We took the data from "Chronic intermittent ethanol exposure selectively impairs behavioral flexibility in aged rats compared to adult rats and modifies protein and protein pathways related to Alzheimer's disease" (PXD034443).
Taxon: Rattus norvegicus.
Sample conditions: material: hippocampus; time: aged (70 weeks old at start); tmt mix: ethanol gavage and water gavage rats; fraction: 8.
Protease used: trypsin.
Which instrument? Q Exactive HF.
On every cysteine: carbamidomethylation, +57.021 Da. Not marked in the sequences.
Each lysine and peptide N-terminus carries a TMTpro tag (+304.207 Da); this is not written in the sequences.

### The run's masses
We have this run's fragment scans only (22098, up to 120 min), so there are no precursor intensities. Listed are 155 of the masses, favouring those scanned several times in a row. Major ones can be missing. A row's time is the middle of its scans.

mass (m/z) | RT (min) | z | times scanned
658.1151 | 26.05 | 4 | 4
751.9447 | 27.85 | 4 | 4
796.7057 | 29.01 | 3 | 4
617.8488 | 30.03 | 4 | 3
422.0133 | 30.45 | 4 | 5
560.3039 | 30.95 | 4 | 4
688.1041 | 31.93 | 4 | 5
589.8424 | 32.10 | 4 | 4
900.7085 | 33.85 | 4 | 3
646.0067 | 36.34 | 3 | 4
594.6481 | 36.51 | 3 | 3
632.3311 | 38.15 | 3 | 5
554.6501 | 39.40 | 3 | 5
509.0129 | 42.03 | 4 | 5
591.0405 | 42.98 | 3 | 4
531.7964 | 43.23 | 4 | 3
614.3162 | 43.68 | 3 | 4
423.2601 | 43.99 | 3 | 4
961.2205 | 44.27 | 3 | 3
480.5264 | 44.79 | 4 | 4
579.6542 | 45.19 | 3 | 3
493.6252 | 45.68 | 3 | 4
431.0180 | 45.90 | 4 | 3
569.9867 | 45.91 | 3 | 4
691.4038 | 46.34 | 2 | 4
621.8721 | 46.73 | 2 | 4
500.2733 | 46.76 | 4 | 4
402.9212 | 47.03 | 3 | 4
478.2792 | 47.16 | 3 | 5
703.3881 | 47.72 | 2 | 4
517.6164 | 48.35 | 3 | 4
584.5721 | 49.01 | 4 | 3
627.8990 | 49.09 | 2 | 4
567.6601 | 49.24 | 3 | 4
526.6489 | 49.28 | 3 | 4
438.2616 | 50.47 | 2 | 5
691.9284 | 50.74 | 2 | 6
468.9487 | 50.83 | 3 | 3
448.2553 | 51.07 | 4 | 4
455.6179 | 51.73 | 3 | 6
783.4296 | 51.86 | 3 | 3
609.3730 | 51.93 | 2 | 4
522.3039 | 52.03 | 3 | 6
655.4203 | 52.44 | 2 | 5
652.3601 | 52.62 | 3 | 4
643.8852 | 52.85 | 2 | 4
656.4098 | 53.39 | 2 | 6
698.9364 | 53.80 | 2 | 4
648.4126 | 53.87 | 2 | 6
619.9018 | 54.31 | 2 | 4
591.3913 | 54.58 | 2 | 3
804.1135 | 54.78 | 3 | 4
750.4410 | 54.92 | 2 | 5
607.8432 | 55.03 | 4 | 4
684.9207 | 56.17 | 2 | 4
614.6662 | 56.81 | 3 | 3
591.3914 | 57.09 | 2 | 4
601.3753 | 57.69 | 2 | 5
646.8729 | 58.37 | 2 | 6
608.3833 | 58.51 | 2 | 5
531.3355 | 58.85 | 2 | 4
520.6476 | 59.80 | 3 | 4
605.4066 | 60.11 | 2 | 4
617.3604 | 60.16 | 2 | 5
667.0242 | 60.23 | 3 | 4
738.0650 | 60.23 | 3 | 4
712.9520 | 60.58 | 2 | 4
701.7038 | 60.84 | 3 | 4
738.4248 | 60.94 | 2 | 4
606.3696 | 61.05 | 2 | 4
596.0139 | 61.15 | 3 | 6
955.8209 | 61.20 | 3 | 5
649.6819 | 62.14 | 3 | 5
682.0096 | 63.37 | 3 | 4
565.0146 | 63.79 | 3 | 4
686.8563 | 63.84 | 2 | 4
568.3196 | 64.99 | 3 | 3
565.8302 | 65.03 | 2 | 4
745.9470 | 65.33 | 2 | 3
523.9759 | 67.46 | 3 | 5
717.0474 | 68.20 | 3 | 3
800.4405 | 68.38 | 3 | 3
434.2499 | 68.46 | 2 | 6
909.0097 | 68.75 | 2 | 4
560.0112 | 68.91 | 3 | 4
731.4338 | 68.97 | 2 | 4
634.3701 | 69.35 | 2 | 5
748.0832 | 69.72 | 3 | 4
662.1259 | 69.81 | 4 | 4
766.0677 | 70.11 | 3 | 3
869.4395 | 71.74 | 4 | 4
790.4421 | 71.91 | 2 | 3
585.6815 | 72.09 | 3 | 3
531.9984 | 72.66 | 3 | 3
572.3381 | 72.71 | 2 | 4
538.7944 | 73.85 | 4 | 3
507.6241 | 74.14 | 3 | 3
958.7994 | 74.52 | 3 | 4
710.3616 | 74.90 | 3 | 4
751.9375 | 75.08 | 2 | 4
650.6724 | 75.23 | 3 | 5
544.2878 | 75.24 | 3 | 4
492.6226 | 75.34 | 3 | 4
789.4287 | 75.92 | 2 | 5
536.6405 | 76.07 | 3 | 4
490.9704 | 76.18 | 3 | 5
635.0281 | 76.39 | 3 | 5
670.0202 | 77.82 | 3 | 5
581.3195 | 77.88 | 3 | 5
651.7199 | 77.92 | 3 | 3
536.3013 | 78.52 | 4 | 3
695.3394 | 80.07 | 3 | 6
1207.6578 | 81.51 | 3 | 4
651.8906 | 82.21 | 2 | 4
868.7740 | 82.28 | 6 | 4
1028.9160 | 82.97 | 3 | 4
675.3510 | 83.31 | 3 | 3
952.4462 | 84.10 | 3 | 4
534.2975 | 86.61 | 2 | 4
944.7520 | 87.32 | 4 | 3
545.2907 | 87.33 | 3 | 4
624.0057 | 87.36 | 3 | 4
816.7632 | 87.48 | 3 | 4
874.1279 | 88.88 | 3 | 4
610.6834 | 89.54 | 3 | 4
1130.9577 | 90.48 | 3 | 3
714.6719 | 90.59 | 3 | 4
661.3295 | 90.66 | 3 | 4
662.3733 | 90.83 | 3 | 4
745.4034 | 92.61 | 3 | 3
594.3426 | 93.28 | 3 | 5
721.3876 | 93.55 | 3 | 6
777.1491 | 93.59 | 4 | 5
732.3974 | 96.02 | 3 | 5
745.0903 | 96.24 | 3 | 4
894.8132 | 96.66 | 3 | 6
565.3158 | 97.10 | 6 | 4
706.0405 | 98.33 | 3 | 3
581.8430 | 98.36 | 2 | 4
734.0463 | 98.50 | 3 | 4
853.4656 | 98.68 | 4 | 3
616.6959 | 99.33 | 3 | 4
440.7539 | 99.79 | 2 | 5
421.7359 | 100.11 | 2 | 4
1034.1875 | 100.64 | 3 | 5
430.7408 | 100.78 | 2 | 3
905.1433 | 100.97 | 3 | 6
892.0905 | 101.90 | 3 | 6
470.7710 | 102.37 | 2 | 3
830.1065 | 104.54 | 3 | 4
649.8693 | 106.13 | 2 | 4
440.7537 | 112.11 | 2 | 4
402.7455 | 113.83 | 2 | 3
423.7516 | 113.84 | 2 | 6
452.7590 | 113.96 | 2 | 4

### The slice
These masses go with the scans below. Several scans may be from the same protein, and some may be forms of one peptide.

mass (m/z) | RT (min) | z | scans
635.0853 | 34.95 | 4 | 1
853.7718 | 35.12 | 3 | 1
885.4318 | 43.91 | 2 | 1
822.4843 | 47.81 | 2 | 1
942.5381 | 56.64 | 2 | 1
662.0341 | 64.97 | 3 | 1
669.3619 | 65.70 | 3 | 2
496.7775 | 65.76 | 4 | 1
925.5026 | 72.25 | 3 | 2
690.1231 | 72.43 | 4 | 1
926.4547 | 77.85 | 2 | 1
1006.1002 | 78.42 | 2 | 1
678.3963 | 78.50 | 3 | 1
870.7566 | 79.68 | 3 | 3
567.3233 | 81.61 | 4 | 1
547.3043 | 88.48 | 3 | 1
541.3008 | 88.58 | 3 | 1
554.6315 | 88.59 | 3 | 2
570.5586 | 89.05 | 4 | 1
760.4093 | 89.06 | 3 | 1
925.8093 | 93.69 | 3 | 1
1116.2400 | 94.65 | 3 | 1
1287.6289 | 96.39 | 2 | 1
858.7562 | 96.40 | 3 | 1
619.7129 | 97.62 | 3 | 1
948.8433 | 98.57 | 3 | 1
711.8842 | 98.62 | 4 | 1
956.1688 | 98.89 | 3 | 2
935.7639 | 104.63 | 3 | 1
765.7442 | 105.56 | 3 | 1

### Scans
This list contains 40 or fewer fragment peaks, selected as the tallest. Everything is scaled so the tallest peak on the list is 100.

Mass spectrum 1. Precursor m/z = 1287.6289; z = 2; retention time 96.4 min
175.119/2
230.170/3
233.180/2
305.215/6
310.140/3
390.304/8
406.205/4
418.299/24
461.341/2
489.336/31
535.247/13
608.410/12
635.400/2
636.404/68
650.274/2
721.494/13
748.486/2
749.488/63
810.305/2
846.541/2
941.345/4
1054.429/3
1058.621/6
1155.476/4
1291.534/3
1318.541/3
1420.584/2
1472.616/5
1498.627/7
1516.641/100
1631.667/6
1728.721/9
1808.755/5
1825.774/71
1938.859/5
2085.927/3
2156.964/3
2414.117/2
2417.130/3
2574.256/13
Matched peaks: 175.119 y1, 406.205 y4, 535.247 y5, 650.274 y6, 810.305 y7, 941.345 y8, 1054.429 y9, 1155.476 y10, 1318.541 y11, 1516.641 y13, 1631.667 y14, 1728.721 y15, 1825.774 y16, 1938.859 y17, 2085.927 y18, 2156.964 y19, 418.299 b1, 489.336 b2, 636.404 b3, 749.488 b4, 846.541 b5, 1058.621 b7, 1498.627 y13-H2O, 1808.755 y16-NH3, 390.304 a1, 461.341 a2, 608.410 a3, 721.494 a4, 2574.256 p, 310.140 internal-PPD, 305.215 whole tag
Best hit: LAFLPPDPTYTLMCDESGSR
Probability: 99%
Alternative assignments: nothing close

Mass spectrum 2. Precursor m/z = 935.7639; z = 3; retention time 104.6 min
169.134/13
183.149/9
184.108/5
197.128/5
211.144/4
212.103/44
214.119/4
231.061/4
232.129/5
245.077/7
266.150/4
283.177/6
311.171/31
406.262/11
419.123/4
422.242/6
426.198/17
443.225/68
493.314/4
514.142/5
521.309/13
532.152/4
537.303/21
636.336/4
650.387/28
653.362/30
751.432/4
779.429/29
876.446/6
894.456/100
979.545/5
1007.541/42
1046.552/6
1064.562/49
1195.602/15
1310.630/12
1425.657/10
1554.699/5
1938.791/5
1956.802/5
Matched peaks: 232.129 y2, 443.225 y4, 653.362 y6, 406.262 b1, 537.303 b2, 650.387 b3, 779.429 b4, 894.456 b5, 1007.541 b6, 1064.562 b7, 1195.602 b8, 1310.630 b9, 1425.657 b10, 1554.699 b11, 1956.802 b15, 214.119 y2-H2O, 426.198 y4-NH3, 636.336 y6-NH3, 876.446 b5-H2O, 1046.552 b7-H2O, 1938.791 b15-H2O, 751.432 a4, 979.545 a6, 169.134 internal-PV-CO, 183.149 internal-PL-CO, 184.108 internal-PN-CO, 197.128 internal-PV, 211.144 internal-PL, 212.103 internal-PN, 231.061 internal-DD, 245.077 internal-ED, 311.171 internal-PNV, 419.123 internal-GMDD, 422.242 internal-PLPN, 521.309 internal-PLPNV
Best hit: TMLEDLGMDDEGDDDPVPLPNVN
Probability: 99%
Alternative assignments: nothing close

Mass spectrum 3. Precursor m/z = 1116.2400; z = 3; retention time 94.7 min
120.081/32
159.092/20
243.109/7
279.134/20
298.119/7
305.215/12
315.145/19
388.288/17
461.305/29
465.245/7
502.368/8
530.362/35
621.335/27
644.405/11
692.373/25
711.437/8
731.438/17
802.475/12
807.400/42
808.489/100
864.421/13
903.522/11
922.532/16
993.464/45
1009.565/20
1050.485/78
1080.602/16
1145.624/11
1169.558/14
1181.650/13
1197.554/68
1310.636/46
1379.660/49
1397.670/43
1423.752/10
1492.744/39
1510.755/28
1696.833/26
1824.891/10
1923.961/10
Matched peaks: 279.134 y2, 711.437 y3, 808.489 y4, 922.532 y5, 1009.565 y6, 1080.602 y7, 1181.650 y8, 1423.752 y10, 465.245 b1, 621.335 b3, 692.373 b4, 807.400 b5, 864.421 b6, 993.464 b7, 1050.485 b8, 1197.554 b9, 1310.636 b10, 1397.670 b11, 1510.755 b12, 1696.833 b13, 1824.891 b14, 1923.961 b15, 1379.660 b11-H2O, 1492.744 b12-H2O, 1169.558 a9, 243.109 internal-NQ, 315.145 internal-WQ, 502.368 internal-PK-CO, 530.362 internal-PK, 644.405 internal-NPK, 731.438 internal-SNPK, 120.081 imm(F), 159.092 imm(W), 305.215 whole tag
Best hit: CGVADGEGFLSIWQVNQTASNPKPY
Probability: 99%
Alternative assignments: nothing close

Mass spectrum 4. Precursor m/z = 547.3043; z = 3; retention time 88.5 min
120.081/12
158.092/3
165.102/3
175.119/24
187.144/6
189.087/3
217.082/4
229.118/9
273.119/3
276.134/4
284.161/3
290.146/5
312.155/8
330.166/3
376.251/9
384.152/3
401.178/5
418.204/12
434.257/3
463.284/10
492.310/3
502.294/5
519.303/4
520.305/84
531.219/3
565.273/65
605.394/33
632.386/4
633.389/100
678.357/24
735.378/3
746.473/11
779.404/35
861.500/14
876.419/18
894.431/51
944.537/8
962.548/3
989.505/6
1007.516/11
Matched peaks: 175.119 y1, 290.146 y2, 418.204 y3, 565.273 y4, 678.357 y5, 779.404 y6, 894.431 y7, 1007.516 y8, 376.251 b1, 463.284 b2, 520.305 b3, 633.389 b4, 746.473 b5, 861.500 b6, 962.548 b7, 158.092 y1-NH3, 273.119 y2-NH3, 401.178 y3-NH3, 876.419 y7-H2O, 989.505 y8-H2O, 502.294 b3-H2O, 944.537 b7-H2O, 492.310 a3, 605.394 a4, 189.087 internal-DT-CO, 217.082 internal-DT, 229.118 internal-ID, 276.134 internal-FQ, 312.155 internal-IDT-H2O, 330.166 internal-IDT, 120.081 imm(F)
Best hit: ASGIIDTLFQDR
Probability: 99%
Alternative assignments: nothing close

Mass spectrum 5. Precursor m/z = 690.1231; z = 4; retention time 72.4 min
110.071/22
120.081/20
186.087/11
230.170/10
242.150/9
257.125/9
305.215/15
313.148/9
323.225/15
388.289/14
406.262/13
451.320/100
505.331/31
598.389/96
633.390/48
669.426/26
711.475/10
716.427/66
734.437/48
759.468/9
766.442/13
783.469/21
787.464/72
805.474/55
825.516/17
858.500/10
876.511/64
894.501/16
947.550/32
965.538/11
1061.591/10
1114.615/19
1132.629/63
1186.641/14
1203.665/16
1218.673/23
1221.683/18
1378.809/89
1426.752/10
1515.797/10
Matched peaks: no ion series assigned
Best hit: unassigned

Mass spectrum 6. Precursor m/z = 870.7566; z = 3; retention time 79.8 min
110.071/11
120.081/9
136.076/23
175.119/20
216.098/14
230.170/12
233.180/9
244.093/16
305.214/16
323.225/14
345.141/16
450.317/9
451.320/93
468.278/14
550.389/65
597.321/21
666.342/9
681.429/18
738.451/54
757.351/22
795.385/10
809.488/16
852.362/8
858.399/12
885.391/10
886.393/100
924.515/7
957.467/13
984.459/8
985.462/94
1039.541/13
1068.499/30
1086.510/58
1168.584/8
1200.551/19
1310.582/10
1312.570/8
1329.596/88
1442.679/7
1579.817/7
Matched peaks: 451.320 y1, 550.389 y2, 681.429 y3, 738.451 y4, 809.488 y5, 924.515 y6, 1039.541 y7, 1168.584 y8, 468.278 b1, 597.321 b2, 757.351 b3, 886.393 b4, 985.462 b5, 1086.510 b6, 1200.551 b7, 1329.596 b8, 1442.679 b9, 1068.499 b6-H2O, 1312.570 b8-NH3, 858.399 a4, 957.467 a5, 216.098 internal-TN, 244.093 internal-NE, 345.141 internal-TNE, 136.076 imm(Y), 305.214 whole tag
Best hit: YECEVTNELEDDAGMVK
Probability: 99%
Alternative assignments: nothing close

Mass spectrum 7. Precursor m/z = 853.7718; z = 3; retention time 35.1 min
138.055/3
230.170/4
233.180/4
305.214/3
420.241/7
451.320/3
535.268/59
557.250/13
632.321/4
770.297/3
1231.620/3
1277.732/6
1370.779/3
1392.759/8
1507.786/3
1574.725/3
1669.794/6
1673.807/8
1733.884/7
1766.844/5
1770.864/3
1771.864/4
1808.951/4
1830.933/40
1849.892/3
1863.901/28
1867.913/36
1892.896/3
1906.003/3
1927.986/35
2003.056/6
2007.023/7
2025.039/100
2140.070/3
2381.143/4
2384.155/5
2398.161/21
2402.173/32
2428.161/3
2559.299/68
Matched peaks: 451.320 y1, 1277.732 y5, 1392.759 y6, 1507.786 y7, 1733.884 y9, 1830.933 y10, 1927.986 y11, 2025.039 y12, 2140.070 y13, 420.241 b1, 535.268 b2, 632.321 b3, 2007.023 y12-H2O, 2559.299 p, 305.214 whole tag
Best hit: DDPPPPEDDENKEK and a sodium ion in place of a proton (+21.982 Da), position not fixed by the fragments
Probability: 90%
Alternative assignments: nothing close

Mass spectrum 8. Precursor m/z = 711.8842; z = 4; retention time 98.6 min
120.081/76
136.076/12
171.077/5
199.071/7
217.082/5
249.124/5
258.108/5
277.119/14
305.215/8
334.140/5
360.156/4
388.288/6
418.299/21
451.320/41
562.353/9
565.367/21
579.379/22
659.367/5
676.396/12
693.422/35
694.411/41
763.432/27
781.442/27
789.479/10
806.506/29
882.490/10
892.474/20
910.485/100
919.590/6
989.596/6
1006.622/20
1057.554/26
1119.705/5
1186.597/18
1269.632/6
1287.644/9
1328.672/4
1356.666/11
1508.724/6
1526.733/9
Matched peaks: 451.320 y1, 579.379 y2, 693.422 y3, 806.506 y4, 919.590 y5, 1006.622 y6, 1119.705 y7, 418.299 b1, 565.367 b2, 694.411 b3, 781.442 b4, 910.485 b5, 1057.554 b6, 1186.597 b7, 1287.644 b8, 562.353 y2-NH3, 789.479 y4-NH3, 989.596 y6-NH3, 676.396 b3-H2O, 763.432 b4-H2O, 892.474 b5-H2O, 1269.632 b8-H2O, 1356.666 b9-H2O, 882.490 a5, 199.071 internal-ES-H2O, 217.082 internal-ES, 249.124 internal-FE-CO, 277.119 internal-FE, 120.081 imm(F), 136.076 imm(Y), 305.215 whole tag
Best hit: LFESEFETSSTYISILNQK
Probability: 99%
Alternative assignments: nothing close

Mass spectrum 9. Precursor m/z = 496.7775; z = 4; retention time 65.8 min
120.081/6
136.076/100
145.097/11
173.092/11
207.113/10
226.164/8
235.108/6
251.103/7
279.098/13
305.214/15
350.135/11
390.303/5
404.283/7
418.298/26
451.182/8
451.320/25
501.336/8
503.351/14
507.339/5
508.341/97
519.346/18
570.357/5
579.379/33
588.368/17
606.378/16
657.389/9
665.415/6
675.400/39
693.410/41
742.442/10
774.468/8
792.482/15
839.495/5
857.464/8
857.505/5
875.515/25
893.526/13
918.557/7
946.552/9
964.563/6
Matched peaks: 451.320 y1, 226.164 y1++, 508.341 y2, 579.379 y3, 742.442 y4, 857.464 y5, 418.298 b1, 519.346 b2, 606.378 b3, 693.410 b4, 792.482 b5, 893.526 b6, 964.563 b7, 501.336 b2-H2O, 588.368 b3-H2O, 675.400 b4-H2O, 774.468 b5-H2O, 875.515 b6-H2O, 946.552 b7-H2O, 390.303 a1, 665.415 a4, 145.097 internal-TA-CO, 173.092 internal-TA, 207.113 internal-AY-CO, 235.108 internal-AY, 251.103 internal-YD-CO, 279.098 internal-YD, 350.135 internal-AYD, 451.182 internal-TAYD, 136.076 imm(Y), 305.214 whole tag
Best hit: LTSSVTAYDYAGK
Probability: 99%
Alternative assignments: nothing close

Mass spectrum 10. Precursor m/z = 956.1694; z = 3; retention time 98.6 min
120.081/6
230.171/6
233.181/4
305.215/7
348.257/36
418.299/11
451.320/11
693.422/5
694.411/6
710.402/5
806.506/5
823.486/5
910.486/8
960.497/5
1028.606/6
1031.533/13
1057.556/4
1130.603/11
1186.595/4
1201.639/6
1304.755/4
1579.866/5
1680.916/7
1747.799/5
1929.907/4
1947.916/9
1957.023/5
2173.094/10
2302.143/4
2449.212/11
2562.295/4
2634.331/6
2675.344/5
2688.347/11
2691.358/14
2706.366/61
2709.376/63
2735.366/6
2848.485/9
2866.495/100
Matched peaks: no ion series assigned
Best hit: unidentified

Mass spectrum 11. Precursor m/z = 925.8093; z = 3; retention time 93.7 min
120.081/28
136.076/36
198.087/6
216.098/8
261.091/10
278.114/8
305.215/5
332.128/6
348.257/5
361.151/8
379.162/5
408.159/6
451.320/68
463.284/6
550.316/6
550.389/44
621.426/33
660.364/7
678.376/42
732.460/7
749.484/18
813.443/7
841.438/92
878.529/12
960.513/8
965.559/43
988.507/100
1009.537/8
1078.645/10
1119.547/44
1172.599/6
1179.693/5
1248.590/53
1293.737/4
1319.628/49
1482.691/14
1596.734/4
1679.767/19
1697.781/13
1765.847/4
Matched peaks: 451.320 y1, 550.389 y2, 621.426 y3, 749.484 y4, 878.529 y5, 965.559 y6, 1078.645 y7, 1179.693 y8, 1293.737 y9, 463.284 b2, 550.316 b3, 678.376 b4, 841.438 b5, 988.507 b6, 1119.547 b7, 1248.590 b8, 1319.628 b9, 1482.691 b10, 1596.734 b11, 1697.781 b12, 732.460 y4-NH3, 660.364 b4-H2O, 1679.767 b12-H2O, 813.443 a5, 960.513 a6, 198.087 internal-SQ-H2O, 216.098 internal-SQ, 261.091 internal-ME, 278.114 internal-YN, 332.128 internal-MEA, 361.151 internal-SQY-H2O, 379.162 internal-SQY, 408.159 internal-FME, 120.081 imm(F), 136.076 imm(Y), 305.215 whole tag
Best hit: SASQYFMEAYNTISEQAVK
Probability: 99%
Alternative assignments: nothing close

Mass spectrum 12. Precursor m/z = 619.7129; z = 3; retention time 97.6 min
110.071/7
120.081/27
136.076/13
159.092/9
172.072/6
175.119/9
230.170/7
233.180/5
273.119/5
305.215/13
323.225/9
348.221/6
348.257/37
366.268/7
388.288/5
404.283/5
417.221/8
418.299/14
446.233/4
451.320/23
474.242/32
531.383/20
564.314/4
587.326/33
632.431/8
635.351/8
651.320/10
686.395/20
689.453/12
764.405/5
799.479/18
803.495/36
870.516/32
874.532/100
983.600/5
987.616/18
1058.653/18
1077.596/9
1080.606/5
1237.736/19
Matched peaks: 175.119 y1, 417.221 y5, 474.242 y6, 587.326 y7, 686.395 y8, 799.479 y9, 870.516 y10, 983.600 y11, 418.299 b1, 531.383 b2, 632.431 b3, 689.453 b4, 803.495 b5, 874.532 b6, 987.616 b7, 1058.653 b8, 172.072 internal-GN, 273.119 internal-TGN, 305.215 whole tag
Best hit: ILTGNAIALVLGGGGAR
Probability: 99%
Alternative assignments: nothing close

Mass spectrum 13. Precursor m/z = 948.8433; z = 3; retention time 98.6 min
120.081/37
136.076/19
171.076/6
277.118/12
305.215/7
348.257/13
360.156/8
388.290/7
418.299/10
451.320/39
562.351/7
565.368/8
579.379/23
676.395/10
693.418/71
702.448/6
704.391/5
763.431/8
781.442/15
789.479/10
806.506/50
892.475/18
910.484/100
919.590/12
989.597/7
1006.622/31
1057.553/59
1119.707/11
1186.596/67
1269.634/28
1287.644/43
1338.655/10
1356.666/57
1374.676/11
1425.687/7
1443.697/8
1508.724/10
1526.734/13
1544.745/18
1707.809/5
The same neutral mass as scan 8, at another charge and at about the same time. Shared peaks include that scan's b8, y1, y2, y3, y4, y5, y6 and y7.
Matched peaks: 451.320 y1, 579.379 y2, 693.418 y3, 806.506 y4, 919.590 y5, 1006.622 y6, 1119.707 y7, 418.299 b1, 565.368 b2, 781.442 b4, 910.484 b5, 1057.553 b6, 1186.596 b7, 1287.644 b8, 1374.676 b9, 562.351 y2-NH3, 789.479 y4-NH3, 989.597 y6-NH3, 676.395 b3-H2O, 763.431 b4-H2O, 892.475 b5-H2O, 1269.634 b8-H2O, 1356.666 b9-H2O, 1443.697 b10-H2O, 1544.745 b11-H2O, 1707.809 b12-H2O, 277.118 internal-FE, 120.081 imm(F), 136.076 imm(Y), 305.215 whole tag
Best hit: LFESEFETSSTYISILNQK
Probability: 99%
Alternative assignments: nothing close

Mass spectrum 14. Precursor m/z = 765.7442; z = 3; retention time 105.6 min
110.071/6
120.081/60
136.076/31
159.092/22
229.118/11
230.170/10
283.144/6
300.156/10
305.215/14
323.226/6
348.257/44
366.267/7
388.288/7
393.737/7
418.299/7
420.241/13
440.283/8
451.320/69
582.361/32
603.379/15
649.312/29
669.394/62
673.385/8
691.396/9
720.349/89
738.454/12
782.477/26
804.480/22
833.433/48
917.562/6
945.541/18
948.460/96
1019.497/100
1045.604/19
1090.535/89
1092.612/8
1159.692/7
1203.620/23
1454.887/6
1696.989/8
Matched peaks: 451.320 y1, 582.361 y2, 669.394 y3, 782.477 y4, 945.541 y5, 1092.612 y6, 420.241 b1, 649.312 b3, 720.349 b4, 833.433 b5, 948.460 b6, 1019.497 b7, 1090.535 b8, 1203.620 b9, 229.118 internal-LD, 300.156 internal-DAL, 120.081 imm(F), 136.076 imm(Y), 305.215 whole tag
Best hit: N(deam)NDALDAALFYLSMK
Probability: 95%
Alternative assignments: nothing close

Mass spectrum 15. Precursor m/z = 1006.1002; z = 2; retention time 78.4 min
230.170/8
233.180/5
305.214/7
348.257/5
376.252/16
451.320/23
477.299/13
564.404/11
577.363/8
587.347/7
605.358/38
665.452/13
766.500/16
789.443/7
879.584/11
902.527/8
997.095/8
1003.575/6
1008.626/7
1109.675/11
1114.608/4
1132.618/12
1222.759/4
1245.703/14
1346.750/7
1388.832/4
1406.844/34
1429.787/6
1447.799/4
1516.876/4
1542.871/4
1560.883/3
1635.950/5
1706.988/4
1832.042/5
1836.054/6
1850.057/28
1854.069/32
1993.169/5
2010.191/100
Matched peaks: 451.320 y1, 564.404 y2, 665.452 y3, 766.500 y4, 879.584 y5, 1008.626 y6, 1109.675 y7, 1222.759 y8, 1406.844 y10, 1635.950 y12, 376.252 b1, 477.299 b2, 605.358 b3, 789.443 b5, 902.527 b6, 1003.575 b7, 1132.618 b8, 1245.703 b9, 1346.750 b10, 1447.799 b11, 1560.883 b12, 1388.832 y10-H2O, 587.347 b3-H2O, 1114.608 b8-H2O, 1429.787 b11-H2O, 1542.871 b12-H2O, 348.257 a1, 577.363 a3, 997.095 p-H2O++, 305.214 whole tag
Best hit: ATQPSLTELTTLK
Probability: 99%
Alternative assignments: nothing close

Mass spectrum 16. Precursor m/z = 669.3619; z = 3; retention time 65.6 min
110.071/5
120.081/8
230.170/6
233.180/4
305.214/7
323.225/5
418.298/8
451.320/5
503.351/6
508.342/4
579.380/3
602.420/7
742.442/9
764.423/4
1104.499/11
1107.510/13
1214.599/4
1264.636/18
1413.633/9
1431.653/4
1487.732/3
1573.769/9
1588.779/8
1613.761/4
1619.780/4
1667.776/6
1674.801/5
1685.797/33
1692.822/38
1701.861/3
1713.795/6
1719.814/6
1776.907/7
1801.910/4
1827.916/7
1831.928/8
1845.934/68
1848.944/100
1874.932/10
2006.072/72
Matched peaks: 451.320 y1, 508.342 y2, 579.380 y3, 742.442 y4, 1214.599 y8, 1487.732 y11, 1588.779 y12, 418.298 b1, 1264.636 b9, 2006.072 p, 305.214 whole tag
Best hit: LTSSVTAYDYAGK plus a sodium ion in place of a proton (+21.982 Da), site not determined
Probability: 40%
Alternative assignments: nothing close

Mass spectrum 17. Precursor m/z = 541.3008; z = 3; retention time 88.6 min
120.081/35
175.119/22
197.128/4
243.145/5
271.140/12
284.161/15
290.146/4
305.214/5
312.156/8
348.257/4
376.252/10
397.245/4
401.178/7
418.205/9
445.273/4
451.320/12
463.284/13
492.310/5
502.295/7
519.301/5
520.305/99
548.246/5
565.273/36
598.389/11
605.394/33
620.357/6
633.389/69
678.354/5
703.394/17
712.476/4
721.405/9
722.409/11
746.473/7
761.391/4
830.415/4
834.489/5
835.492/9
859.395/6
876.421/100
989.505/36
Relative to scan 4, the neutral mass is about 18.01 Da lighter. The peaks in common include that scan's b3, b4, b5, y1, y2, y3, y4 and y5. Shifted by that mass: that scan's y6 to 761.391, y7 to 876.421, y8 to 989.505.
Matched peaks: 175.119 y1, 290.146 y2, 418.205 y3, 565.273 y4, 678.354 y5, 761.391 y6, 876.421 y7, 989.505 y8, 376.252 b1, 463.284 b2, 520.305 b3, 633.389 b4, 746.473 b5, 401.178 y3-NH3, 548.246 y4-NH3, 859.395 y7-NH3, 445.273 b2-H2O, 502.295 b3-H2O, 348.257 a1, 492.310 a3, 605.394 a4, 197.128 internal-T(-h2o)L, 312.156 internal-IDT(-h2o), 120.081 imm(F), 305.214 whole tag
Best hit: ASGIIDT(-h2o)LFQDR
Probability: 80%
Alternative assignments: ASGIID(-h2o)TLFQDR, 10%

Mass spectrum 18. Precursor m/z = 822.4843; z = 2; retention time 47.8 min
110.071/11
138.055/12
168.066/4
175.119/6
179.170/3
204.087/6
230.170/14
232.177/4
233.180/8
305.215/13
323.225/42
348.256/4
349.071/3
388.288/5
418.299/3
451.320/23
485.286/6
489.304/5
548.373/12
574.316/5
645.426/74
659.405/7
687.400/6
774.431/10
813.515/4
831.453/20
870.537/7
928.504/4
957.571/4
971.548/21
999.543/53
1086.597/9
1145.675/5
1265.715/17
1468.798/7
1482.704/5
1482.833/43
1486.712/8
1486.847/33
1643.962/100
Matched peaks: 451.320 y1, 548.373 y2, 645.426 y3, 813.515 y5, 870.537 y6, 957.571 y7, 574.316 b3, 687.400 b4, 774.431 b5, 831.453 b6, 928.504 b7, 999.543 b8, 659.405 a4, 971.548 a8, 1643.962 p, 305.215 whole tag
Best hit: Q(-nh3)ASISGPAPPK
Probability: 70%
Alternative assignments: nothing close

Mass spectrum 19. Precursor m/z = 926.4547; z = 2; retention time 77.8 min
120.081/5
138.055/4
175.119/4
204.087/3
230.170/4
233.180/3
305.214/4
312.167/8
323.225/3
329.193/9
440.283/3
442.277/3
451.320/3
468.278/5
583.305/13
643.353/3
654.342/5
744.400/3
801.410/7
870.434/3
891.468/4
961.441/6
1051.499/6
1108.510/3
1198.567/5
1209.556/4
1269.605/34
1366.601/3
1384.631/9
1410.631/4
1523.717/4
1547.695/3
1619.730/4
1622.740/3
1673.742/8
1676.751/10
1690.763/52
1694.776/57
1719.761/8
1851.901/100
Matched peaks: 175.119 y1, 329.193 y3, 442.277 y4, 643.353 y6, 744.400 y7, 891.468 y8, 1051.499 y9, 1198.567 y10, 1269.605 y11, 1384.631 y12, 468.278 b1, 583.305 b2, 654.342 b3, 801.410 b4, 961.441 b5, 1108.510 b6, 1209.556 b7, 1410.631 b9, 1523.717 b10, 312.167 y3-NH3, 440.283 a1, 1851.901 p, 120.081 imm(F), 305.214 whole tag
Best hit: YDAFCFTSNLPGR
Probability: 99%
Alternative assignments: nothing close

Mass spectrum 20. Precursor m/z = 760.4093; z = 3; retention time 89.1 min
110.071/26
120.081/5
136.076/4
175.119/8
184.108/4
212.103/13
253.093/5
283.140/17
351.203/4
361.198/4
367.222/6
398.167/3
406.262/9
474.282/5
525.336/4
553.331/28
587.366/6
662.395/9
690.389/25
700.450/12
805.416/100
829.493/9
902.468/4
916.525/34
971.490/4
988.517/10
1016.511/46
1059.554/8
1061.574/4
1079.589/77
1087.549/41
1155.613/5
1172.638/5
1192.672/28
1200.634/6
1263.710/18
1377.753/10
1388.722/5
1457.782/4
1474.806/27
Matched peaks: 175.119 y1, 361.198 y2, 474.282 y3, 587.366 y4, 700.450 y5, 829.493 y6, 916.525 y7, 1079.589 y8, 1192.672 y9, 1263.710 y10, 1377.753 y11, 1474.806 y12, 406.262 b1, 553.331 b2, 690.389 b3, 805.416 b4, 902.468 b5, 1016.511 b6, 1087.549 b7, 1200.634 b8, 1061.574 y8-H2O, 1457.782 y12-NH3, 525.336 a2, 662.395 a3, 988.517 a6, 1059.554 a7, 1172.638 a8, 184.108 internal-PN-CO, 212.103 internal-PN, 253.093 internal-HD, 283.140 internal-PNA, 398.167 internal-DPNA, 110.071 imm(H), 120.081 imm(F), 136.076 imm(Y)
Best hit: TFHDPNAIYSELILWR
Probability: 99%
Alternative assignments: nothing close

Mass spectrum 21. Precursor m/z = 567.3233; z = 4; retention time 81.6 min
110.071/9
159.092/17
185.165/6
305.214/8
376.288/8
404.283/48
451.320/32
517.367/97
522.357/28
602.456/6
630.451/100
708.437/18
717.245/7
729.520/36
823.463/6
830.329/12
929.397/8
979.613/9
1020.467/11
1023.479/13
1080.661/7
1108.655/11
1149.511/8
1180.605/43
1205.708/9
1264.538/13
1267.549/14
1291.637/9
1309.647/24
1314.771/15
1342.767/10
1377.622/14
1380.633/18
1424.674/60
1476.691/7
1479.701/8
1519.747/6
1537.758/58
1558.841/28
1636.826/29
Matched peaks: 451.320 y1, 522.357 y2, 708.437 y3, 823.463 y4, 1309.647 y8, 1424.674 y9, 1537.758 y10, 1636.826 y11, 404.283 b1, 517.367 b2, 630.451 b3, 729.520 b4, 1108.655 b7, 1205.708 b8, 1342.767 b9, 1558.841 b11, 1291.637 y8-H2O, 1519.747 y10-H2O, 376.288 a1, 602.456 a3, 1080.661 a7, 1314.771 a9, 110.071 imm(H), 159.092 imm(W), 305.214 whole tag
Best hit: VLLVIDEPHTDWAK with a sodium ion in place of a proton (+21.982 Da); the site is not settled
Probability: 90%
Alternative assignments: nothing close

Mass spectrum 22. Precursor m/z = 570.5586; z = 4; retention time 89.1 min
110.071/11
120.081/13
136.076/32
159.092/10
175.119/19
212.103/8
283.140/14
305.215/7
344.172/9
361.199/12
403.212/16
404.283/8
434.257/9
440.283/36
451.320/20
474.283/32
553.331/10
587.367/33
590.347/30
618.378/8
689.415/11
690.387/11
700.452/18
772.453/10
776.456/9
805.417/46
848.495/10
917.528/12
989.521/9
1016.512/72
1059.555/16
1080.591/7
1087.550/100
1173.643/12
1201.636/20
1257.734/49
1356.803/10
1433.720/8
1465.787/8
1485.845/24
The same neutral mass as scan 20, in a different charge state and at about the same time. Shared peaks include that scan's b4, b6, b7, y1, y2, y3, y4 and y5.
Matched peaks: 175.119 y1, 361.199 y2, 474.283 y3, 587.367 y4, 700.452 y5, 553.331 b2, 690.387 b3, 805.417 b4, 403.212 b4++, 1016.512 b6, 1087.550 b7, 344.172 y2-NH3, 1059.555 a7, 212.103 internal-PN, 283.140 internal-PNA, 110.071 imm(H), 120.081 imm(F), 136.076 imm(Y), 159.092 imm(W), 305.215 whole tag
Best hit: TFHDPNAIYSELILWR
Probability: 99%
Alternative assignments: nothing close

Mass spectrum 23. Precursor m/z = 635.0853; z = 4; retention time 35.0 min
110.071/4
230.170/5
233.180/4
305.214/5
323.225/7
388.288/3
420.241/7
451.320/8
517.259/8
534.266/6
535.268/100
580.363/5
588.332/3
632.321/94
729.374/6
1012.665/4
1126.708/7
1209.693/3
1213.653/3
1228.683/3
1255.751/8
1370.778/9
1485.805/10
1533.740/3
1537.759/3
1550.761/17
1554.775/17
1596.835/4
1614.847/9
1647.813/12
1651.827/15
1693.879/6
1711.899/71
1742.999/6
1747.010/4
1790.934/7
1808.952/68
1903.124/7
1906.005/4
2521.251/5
Compared with scan 7, this peptide measures about 21.98 Da lighter. The peaks in common include that scan's b1, b2, b3 and y1. Shifted by that mass: that scan's y5 to 1255.751, y6 to 1370.778, y7 to 1485.805, y9 to 1711.899, y10 to 1808.952.
Matched peaks: 451.320 y1, 580.363 y2, 1012.665 y3, 1126.708 y4, 1255.751 y5, 1370.778 y6, 1485.805 y7, 1614.847 y8, 1711.899 y9, 1808.952 y10, 1906.005 y11, 420.241 b1, 535.268 b2, 632.321 b3, 729.374 b4, 1596.835 y8-H2O, 1693.879 y9-H2O, 1790.934 y10-H2O, 517.259 b2-H2O, 305.214 whole tag
Best hit: DDPPPPEDDENKEK
Probability: 99%
Alternative assignments: nothing close

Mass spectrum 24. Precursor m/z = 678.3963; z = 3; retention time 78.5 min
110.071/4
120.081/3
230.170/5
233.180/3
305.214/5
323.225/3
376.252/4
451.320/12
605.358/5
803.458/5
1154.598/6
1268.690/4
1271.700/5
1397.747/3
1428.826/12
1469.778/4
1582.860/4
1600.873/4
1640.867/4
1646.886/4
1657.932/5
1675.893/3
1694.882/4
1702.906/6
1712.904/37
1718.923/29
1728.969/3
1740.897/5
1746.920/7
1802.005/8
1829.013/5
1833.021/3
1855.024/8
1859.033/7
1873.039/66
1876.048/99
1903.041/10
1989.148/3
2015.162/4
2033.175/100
Matched peaks: 451.320 y1, 1428.826 y10, 1657.932 y12, 376.252 b1, 605.358 b3, 1154.598 b8, 1469.778 b11, 1582.860 b12, 2033.175 p, 305.214 whole tag
Best hit: ATQPSLTELTTLK, carrying a sodium ion in place of a proton (+21.982 Da) at an undetermined site
Probability: 35%
Alternative assignments: nothing close

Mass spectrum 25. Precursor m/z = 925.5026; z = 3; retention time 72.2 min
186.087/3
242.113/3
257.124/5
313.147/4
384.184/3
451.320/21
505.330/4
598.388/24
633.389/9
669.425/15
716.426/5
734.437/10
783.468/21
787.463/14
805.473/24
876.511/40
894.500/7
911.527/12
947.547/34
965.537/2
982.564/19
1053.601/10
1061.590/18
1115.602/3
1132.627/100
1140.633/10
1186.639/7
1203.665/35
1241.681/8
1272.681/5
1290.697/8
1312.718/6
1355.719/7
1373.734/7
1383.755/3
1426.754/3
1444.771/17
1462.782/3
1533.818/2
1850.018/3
Matched peaks: 451.320 y1, 598.388 y2, 669.425 y3, 783.468 y4, 911.527 y5, 982.564 y6, 1053.601 y7, 1140.633 y8, 1241.681 y9, 1312.718 y10, 1383.755 y11, 505.330 b2, 633.389 b3, 734.437 b4, 805.473 b5, 876.511 b6, 947.547 b7, 1061.590 b8, 1132.627 b9, 1203.665 b10, 1290.697 b11, 1462.782 b13, 1533.818 b14, 894.500 y5-NH3, 965.537 y6-NH3, 716.426 b4-H2O, 787.463 b5-H2O, 1115.602 b9-NH3, 1186.639 b10-NH3, 1272.681 b11-H2O, 1373.734 b12-H2O, 1444.771 b13-H2O, 186.087 internal-AN, 257.124 internal-AAN
Best hit: TVQTAAANAASTAATSAAQNAFK
Probability: 99%
Alternative assignments: nothing close

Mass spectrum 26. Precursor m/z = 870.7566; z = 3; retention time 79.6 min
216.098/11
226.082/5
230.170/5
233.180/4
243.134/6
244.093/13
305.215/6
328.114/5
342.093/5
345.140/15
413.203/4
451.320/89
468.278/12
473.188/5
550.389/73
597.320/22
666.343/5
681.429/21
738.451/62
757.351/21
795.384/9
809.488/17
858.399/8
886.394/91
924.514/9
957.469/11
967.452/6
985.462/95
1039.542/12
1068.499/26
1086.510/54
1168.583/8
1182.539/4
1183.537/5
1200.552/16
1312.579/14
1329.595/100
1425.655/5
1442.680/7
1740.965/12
The same precursor as scan 6 and at about the same time. The peaks in common include scan 6's y1, y2, y3, y4, y5, y6, y7 and y8.
Matched peaks: 451.320 y1, 550.389 y2, 681.429 y3, 738.451 y4, 809.488 y5, 924.514 y6, 1039.542 y7, 1168.583 y8, 468.278 b1, 597.320 b2, 757.351 b3, 886.394 b4, 985.462 b5, 1086.510 b6, 1200.552 b7, 1329.595 b8, 1442.680 b9, 967.452 b5-H2O, 1068.499 b6-H2O, 1182.539 b7-H2O, 1183.537 b7-NH3, 1312.579 b8-NH3, 1425.655 b9-NH3, 858.399 a4, 957.469 a5, 216.098 internal-TN, 226.082 internal-NE-H2O, 243.134 internal-EL, 244.093 internal-NE, 345.140 internal-TNE, 473.188 internal-LEDD, 305.215 whole tag
Best hit: YECEVTNELEDDAGMVK
Probability: 99%
Alternative assignments: nothing close

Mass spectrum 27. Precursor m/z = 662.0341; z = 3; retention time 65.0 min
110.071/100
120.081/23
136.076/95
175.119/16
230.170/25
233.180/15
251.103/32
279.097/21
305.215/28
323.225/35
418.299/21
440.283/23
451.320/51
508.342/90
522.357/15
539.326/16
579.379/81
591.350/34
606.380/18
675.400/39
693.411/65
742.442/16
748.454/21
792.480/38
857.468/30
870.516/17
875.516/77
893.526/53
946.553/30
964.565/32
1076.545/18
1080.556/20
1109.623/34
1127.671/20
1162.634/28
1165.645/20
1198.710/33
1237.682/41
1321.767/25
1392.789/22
Same neutral mass as scan 9, at another charge. The peaks in common include scan 9's b5, b6, b7, y1, y2, y3, y4 and y5.
Matched peaks: 451.320 y1, 508.342 y2, 579.379 y3, 742.442 y4, 857.468 y5, 418.299 b1, 606.380 b3, 693.411 b4, 792.480 b5, 893.526 b6, 964.565 b7, 675.400 b4-H2O, 875.516 b6-H2O, 946.553 b7-H2O, 1109.623 b8-H2O, 251.103 internal-YD-CO, 279.097 internal-YD, 136.076 imm(Y), 305.215 whole tag
Best hit: LTSSVTAYDYAGK
Probability: 99%
Alternative assignments: nothing close

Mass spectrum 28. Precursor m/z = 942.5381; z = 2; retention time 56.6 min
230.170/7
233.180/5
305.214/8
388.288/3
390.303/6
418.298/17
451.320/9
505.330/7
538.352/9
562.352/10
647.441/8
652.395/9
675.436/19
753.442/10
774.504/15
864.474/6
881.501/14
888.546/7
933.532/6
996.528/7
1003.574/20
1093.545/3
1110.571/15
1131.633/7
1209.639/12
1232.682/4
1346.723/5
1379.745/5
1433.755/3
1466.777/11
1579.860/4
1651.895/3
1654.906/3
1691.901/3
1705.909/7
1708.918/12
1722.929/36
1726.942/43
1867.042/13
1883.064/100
Matched peaks: 451.320 y1, 538.352 y2, 652.395 y3, 753.442 y4, 881.501 y5, 996.528 y6, 1110.571 y7, 1209.639 y8, 1379.745 y10, 1466.777 y11, 418.298 b1, 505.330 b2, 562.352 b3, 675.436 b4, 774.504 b5, 888.546 b6, 1003.574 b7, 1131.633 b8, 1232.682 b9, 1346.723 b10, 1433.755 b11, 864.474 y5-NH3, 1093.545 y7-NH3, 390.303 a1, 647.441 a4, 933.532 p-H2O++, 305.214 whole tag
Best hit: LSGIVNDQTNSK
Probability: 99%
Alternative assignments: nothing close

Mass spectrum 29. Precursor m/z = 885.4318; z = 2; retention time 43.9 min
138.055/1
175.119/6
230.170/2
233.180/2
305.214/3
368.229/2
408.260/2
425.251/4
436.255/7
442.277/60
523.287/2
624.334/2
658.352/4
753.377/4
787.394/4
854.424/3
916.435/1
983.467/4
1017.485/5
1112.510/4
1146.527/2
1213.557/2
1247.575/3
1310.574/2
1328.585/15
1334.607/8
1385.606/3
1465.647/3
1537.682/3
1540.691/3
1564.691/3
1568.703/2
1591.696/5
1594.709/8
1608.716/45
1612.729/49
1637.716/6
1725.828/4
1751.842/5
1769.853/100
Matched peaks: 175.119 y1, 442.277 y4, 658.352 y6, 787.394 y7, 916.435 y8, 1017.485 y9, 1146.527 y10, 1247.575 y11, 1334.607 y12, 436.255 b1, 523.287 b2, 624.334 b3, 753.377 b4, 854.424 b5, 983.467 b6, 1112.510 b7, 1213.557 b8, 1328.585 b9, 1385.606 b10, 368.229 y3-NH3, 425.251 y4-NH3, 1310.574 b9-H2O, 408.260 a1, 1769.853 p, 305.214 whole tag
Best hit: MSTETEETDGPLR
Probability: 99%
Alternative assignments: nothing close

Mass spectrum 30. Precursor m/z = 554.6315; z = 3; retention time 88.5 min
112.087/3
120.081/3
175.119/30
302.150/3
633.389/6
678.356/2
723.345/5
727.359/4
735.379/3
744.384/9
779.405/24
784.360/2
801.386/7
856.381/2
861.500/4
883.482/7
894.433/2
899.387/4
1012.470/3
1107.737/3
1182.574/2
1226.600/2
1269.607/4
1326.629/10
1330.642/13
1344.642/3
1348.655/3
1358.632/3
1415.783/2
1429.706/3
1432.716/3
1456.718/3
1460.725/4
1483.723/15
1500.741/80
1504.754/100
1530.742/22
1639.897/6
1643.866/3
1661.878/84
Matched peaks: 175.119 y1, 678.356 y5, 779.405 y6, 633.389 b4, 883.482 b6, 899.387 y7-NH3, 1012.470 y8-NH3, 1182.574 y10-NH3, 1269.607 y11-NH3, 1661.878 p, 112.087 imm(R-NH3), 120.081 imm(F)
Best hit: ASGIIDTLFQDR with a sodium ion in place of a proton (+21.982 Da); the site is not settled
Probability: 40%
Alternative assignments: nothing close

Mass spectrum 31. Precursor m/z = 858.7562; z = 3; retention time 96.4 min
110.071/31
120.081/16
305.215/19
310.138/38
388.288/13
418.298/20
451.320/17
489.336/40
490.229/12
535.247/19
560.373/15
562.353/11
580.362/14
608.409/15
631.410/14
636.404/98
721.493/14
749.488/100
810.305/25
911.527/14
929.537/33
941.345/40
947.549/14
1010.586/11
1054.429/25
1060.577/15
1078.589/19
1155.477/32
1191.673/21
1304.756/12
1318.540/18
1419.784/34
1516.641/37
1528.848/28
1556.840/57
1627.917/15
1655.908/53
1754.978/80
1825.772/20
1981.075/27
Same neutral mass as scan 1, at another charge and at about the same time. Recurring here: scan 1's y5, y7, y8, y9, y10, y11, y13 and y16.
Matched peaks: 535.247 y5, 810.305 y7, 941.345 y8, 1054.429 y9, 1155.477 y10, 1318.540 y11, 1516.641 y13, 1825.772 y16, 418.298 b1, 489.336 b2, 636.404 b3, 749.488 b4, 1419.784 b10, 608.409 a3, 721.493 a4, 310.138 internal-PPD, 120.081 imm(F), 305.215 whole tag
Best hit: LAFLPPDPTYTLMCDESGSR
Probability: 99%
Alternative assignments: nothing close

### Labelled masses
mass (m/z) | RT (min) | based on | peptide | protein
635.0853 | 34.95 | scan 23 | DDPPPPEDDENKEK | Skp1
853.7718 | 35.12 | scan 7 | DDPPPPEDDENKEK plus a sodium ion in place of a proton (+21.982 Da), site not determined | Skp1
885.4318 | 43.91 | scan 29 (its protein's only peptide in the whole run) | MSTETEETDGPLR | Usp15 (rests on one peptide)
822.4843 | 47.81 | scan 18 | Q(-nh3)ASISGPAPPK (uncertain) | Syn1, if the peptide is right
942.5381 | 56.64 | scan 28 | LSGIVNDQTNSK | Dmxl2
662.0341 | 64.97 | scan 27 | LTSSVTAYDYAGK | Cytochrome c oxidase subunit 7A2-like, mitochondrial (A6H9M3)
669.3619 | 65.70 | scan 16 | LTSSVTAYDYAGK with a sodium ion in place of a proton (+21.982 Da) (unlocalised) (only a guess) | Cytochrome c oxidase subunit 7A2-like, mitochondrial (A6H9M3), if the peptide is right
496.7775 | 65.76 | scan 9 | LTSSVTAYDYAGK | Cytochrome c oxidase subunit 7A2-like, mitochondrial (A6H9M3)
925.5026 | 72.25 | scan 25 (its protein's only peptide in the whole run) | TVQTAAANAASTAATSAAQNAFK | Scamp1 (rests on one peptide)
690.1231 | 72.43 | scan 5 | unknown | -
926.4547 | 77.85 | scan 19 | YDAFCFTSNLPGR | Hapln4
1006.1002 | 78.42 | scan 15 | ATQPSLTELTTLK | Dlgap1
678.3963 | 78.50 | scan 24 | ATQPSLTELTTLK with a sodium ion in place of a proton (+21.982 Da); the site is not settled (only a guess) | Dlgap1, if the peptide is right
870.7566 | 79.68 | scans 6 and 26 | YECEVTNELEDDAGMVK | Hapln4
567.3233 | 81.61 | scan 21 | VLLVIDEPHTDWAK plus a sodium ion in place of a proton (+21.982 Da), site not determined | Syn1
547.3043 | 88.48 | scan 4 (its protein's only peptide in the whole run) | ASGIIDTLFQDR | Clu (rests on one peptide)
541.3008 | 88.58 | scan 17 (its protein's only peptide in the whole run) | ASGIIDT(-h2o)LFQDR (site uncertain) | Clu (rests on one peptide)
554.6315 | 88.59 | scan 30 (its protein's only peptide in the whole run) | ASGIIDTLFQDR with a sodium ion in place of a proton (+21.982 Da); the site is not settled (only a guess) | Clu, if the peptide is right (rests on one peptide)
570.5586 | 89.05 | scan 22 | TFHDPNAIYSELILWR | Dmxl2
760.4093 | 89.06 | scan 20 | TFHDPNAIYSELILWR | Dmxl2
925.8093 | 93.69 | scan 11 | SASQYFMEAYNTISEQAVK | a variant or close relative of Dlgap1
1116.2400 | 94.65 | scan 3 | CGVADGEGFLSIWQVNQTASNPKPY | Dmxl2
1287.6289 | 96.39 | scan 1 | LAFLPPDPTYTLMCDESGSR | Abhd17b
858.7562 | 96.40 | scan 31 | LAFLPPDPTYTLMCDESGSR | Abhd17b
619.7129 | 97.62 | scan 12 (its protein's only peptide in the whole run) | ILTGNAIALVLGGGGAR | Pnpla7 (rests on one peptide)
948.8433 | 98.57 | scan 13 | LFESEFETSSTYISILNQK | Dmxl2
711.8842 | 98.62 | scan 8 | LFESEFETSSTYISILNQK | Dmxl2
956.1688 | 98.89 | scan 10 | unknown | -
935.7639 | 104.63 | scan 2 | TMLEDLGMDDEGDDDPVPLPNVN | Skp1
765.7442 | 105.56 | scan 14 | N(deam)NDALDAALFYLSMK | Dmxl2

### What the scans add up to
- Scans 2, 7 and 23: 2 peptides of S-phase kinase-associated protein 1 (Skp1, Q6PEC4). These scans cover residues 29-51 and 67-80 of its 163 residues.
- Scans 3, 8, 13, 14, 20, 22 and 28: 5 peptides of Dmx-like 2 (Dmxl2, F1M3W5). These scans cover residues 714-729, 1199-1210, 1661-1675, 1758-1776 and 2841-2865 of its 3056 residues.
- Scans 6, 19 and 26: 2 peptides of Hyaluronan and proteoglycan link protein 4 (Hapln4, A0ABK0LGA2). These scans cover residues 251-267 and 369-381 of its 509 residues.
- Scans 11 and 15: 2 peptides of Disks large-associated protein 1 (Dlgap1, P97836) or of its close relatives. Scan 24 may belong here too.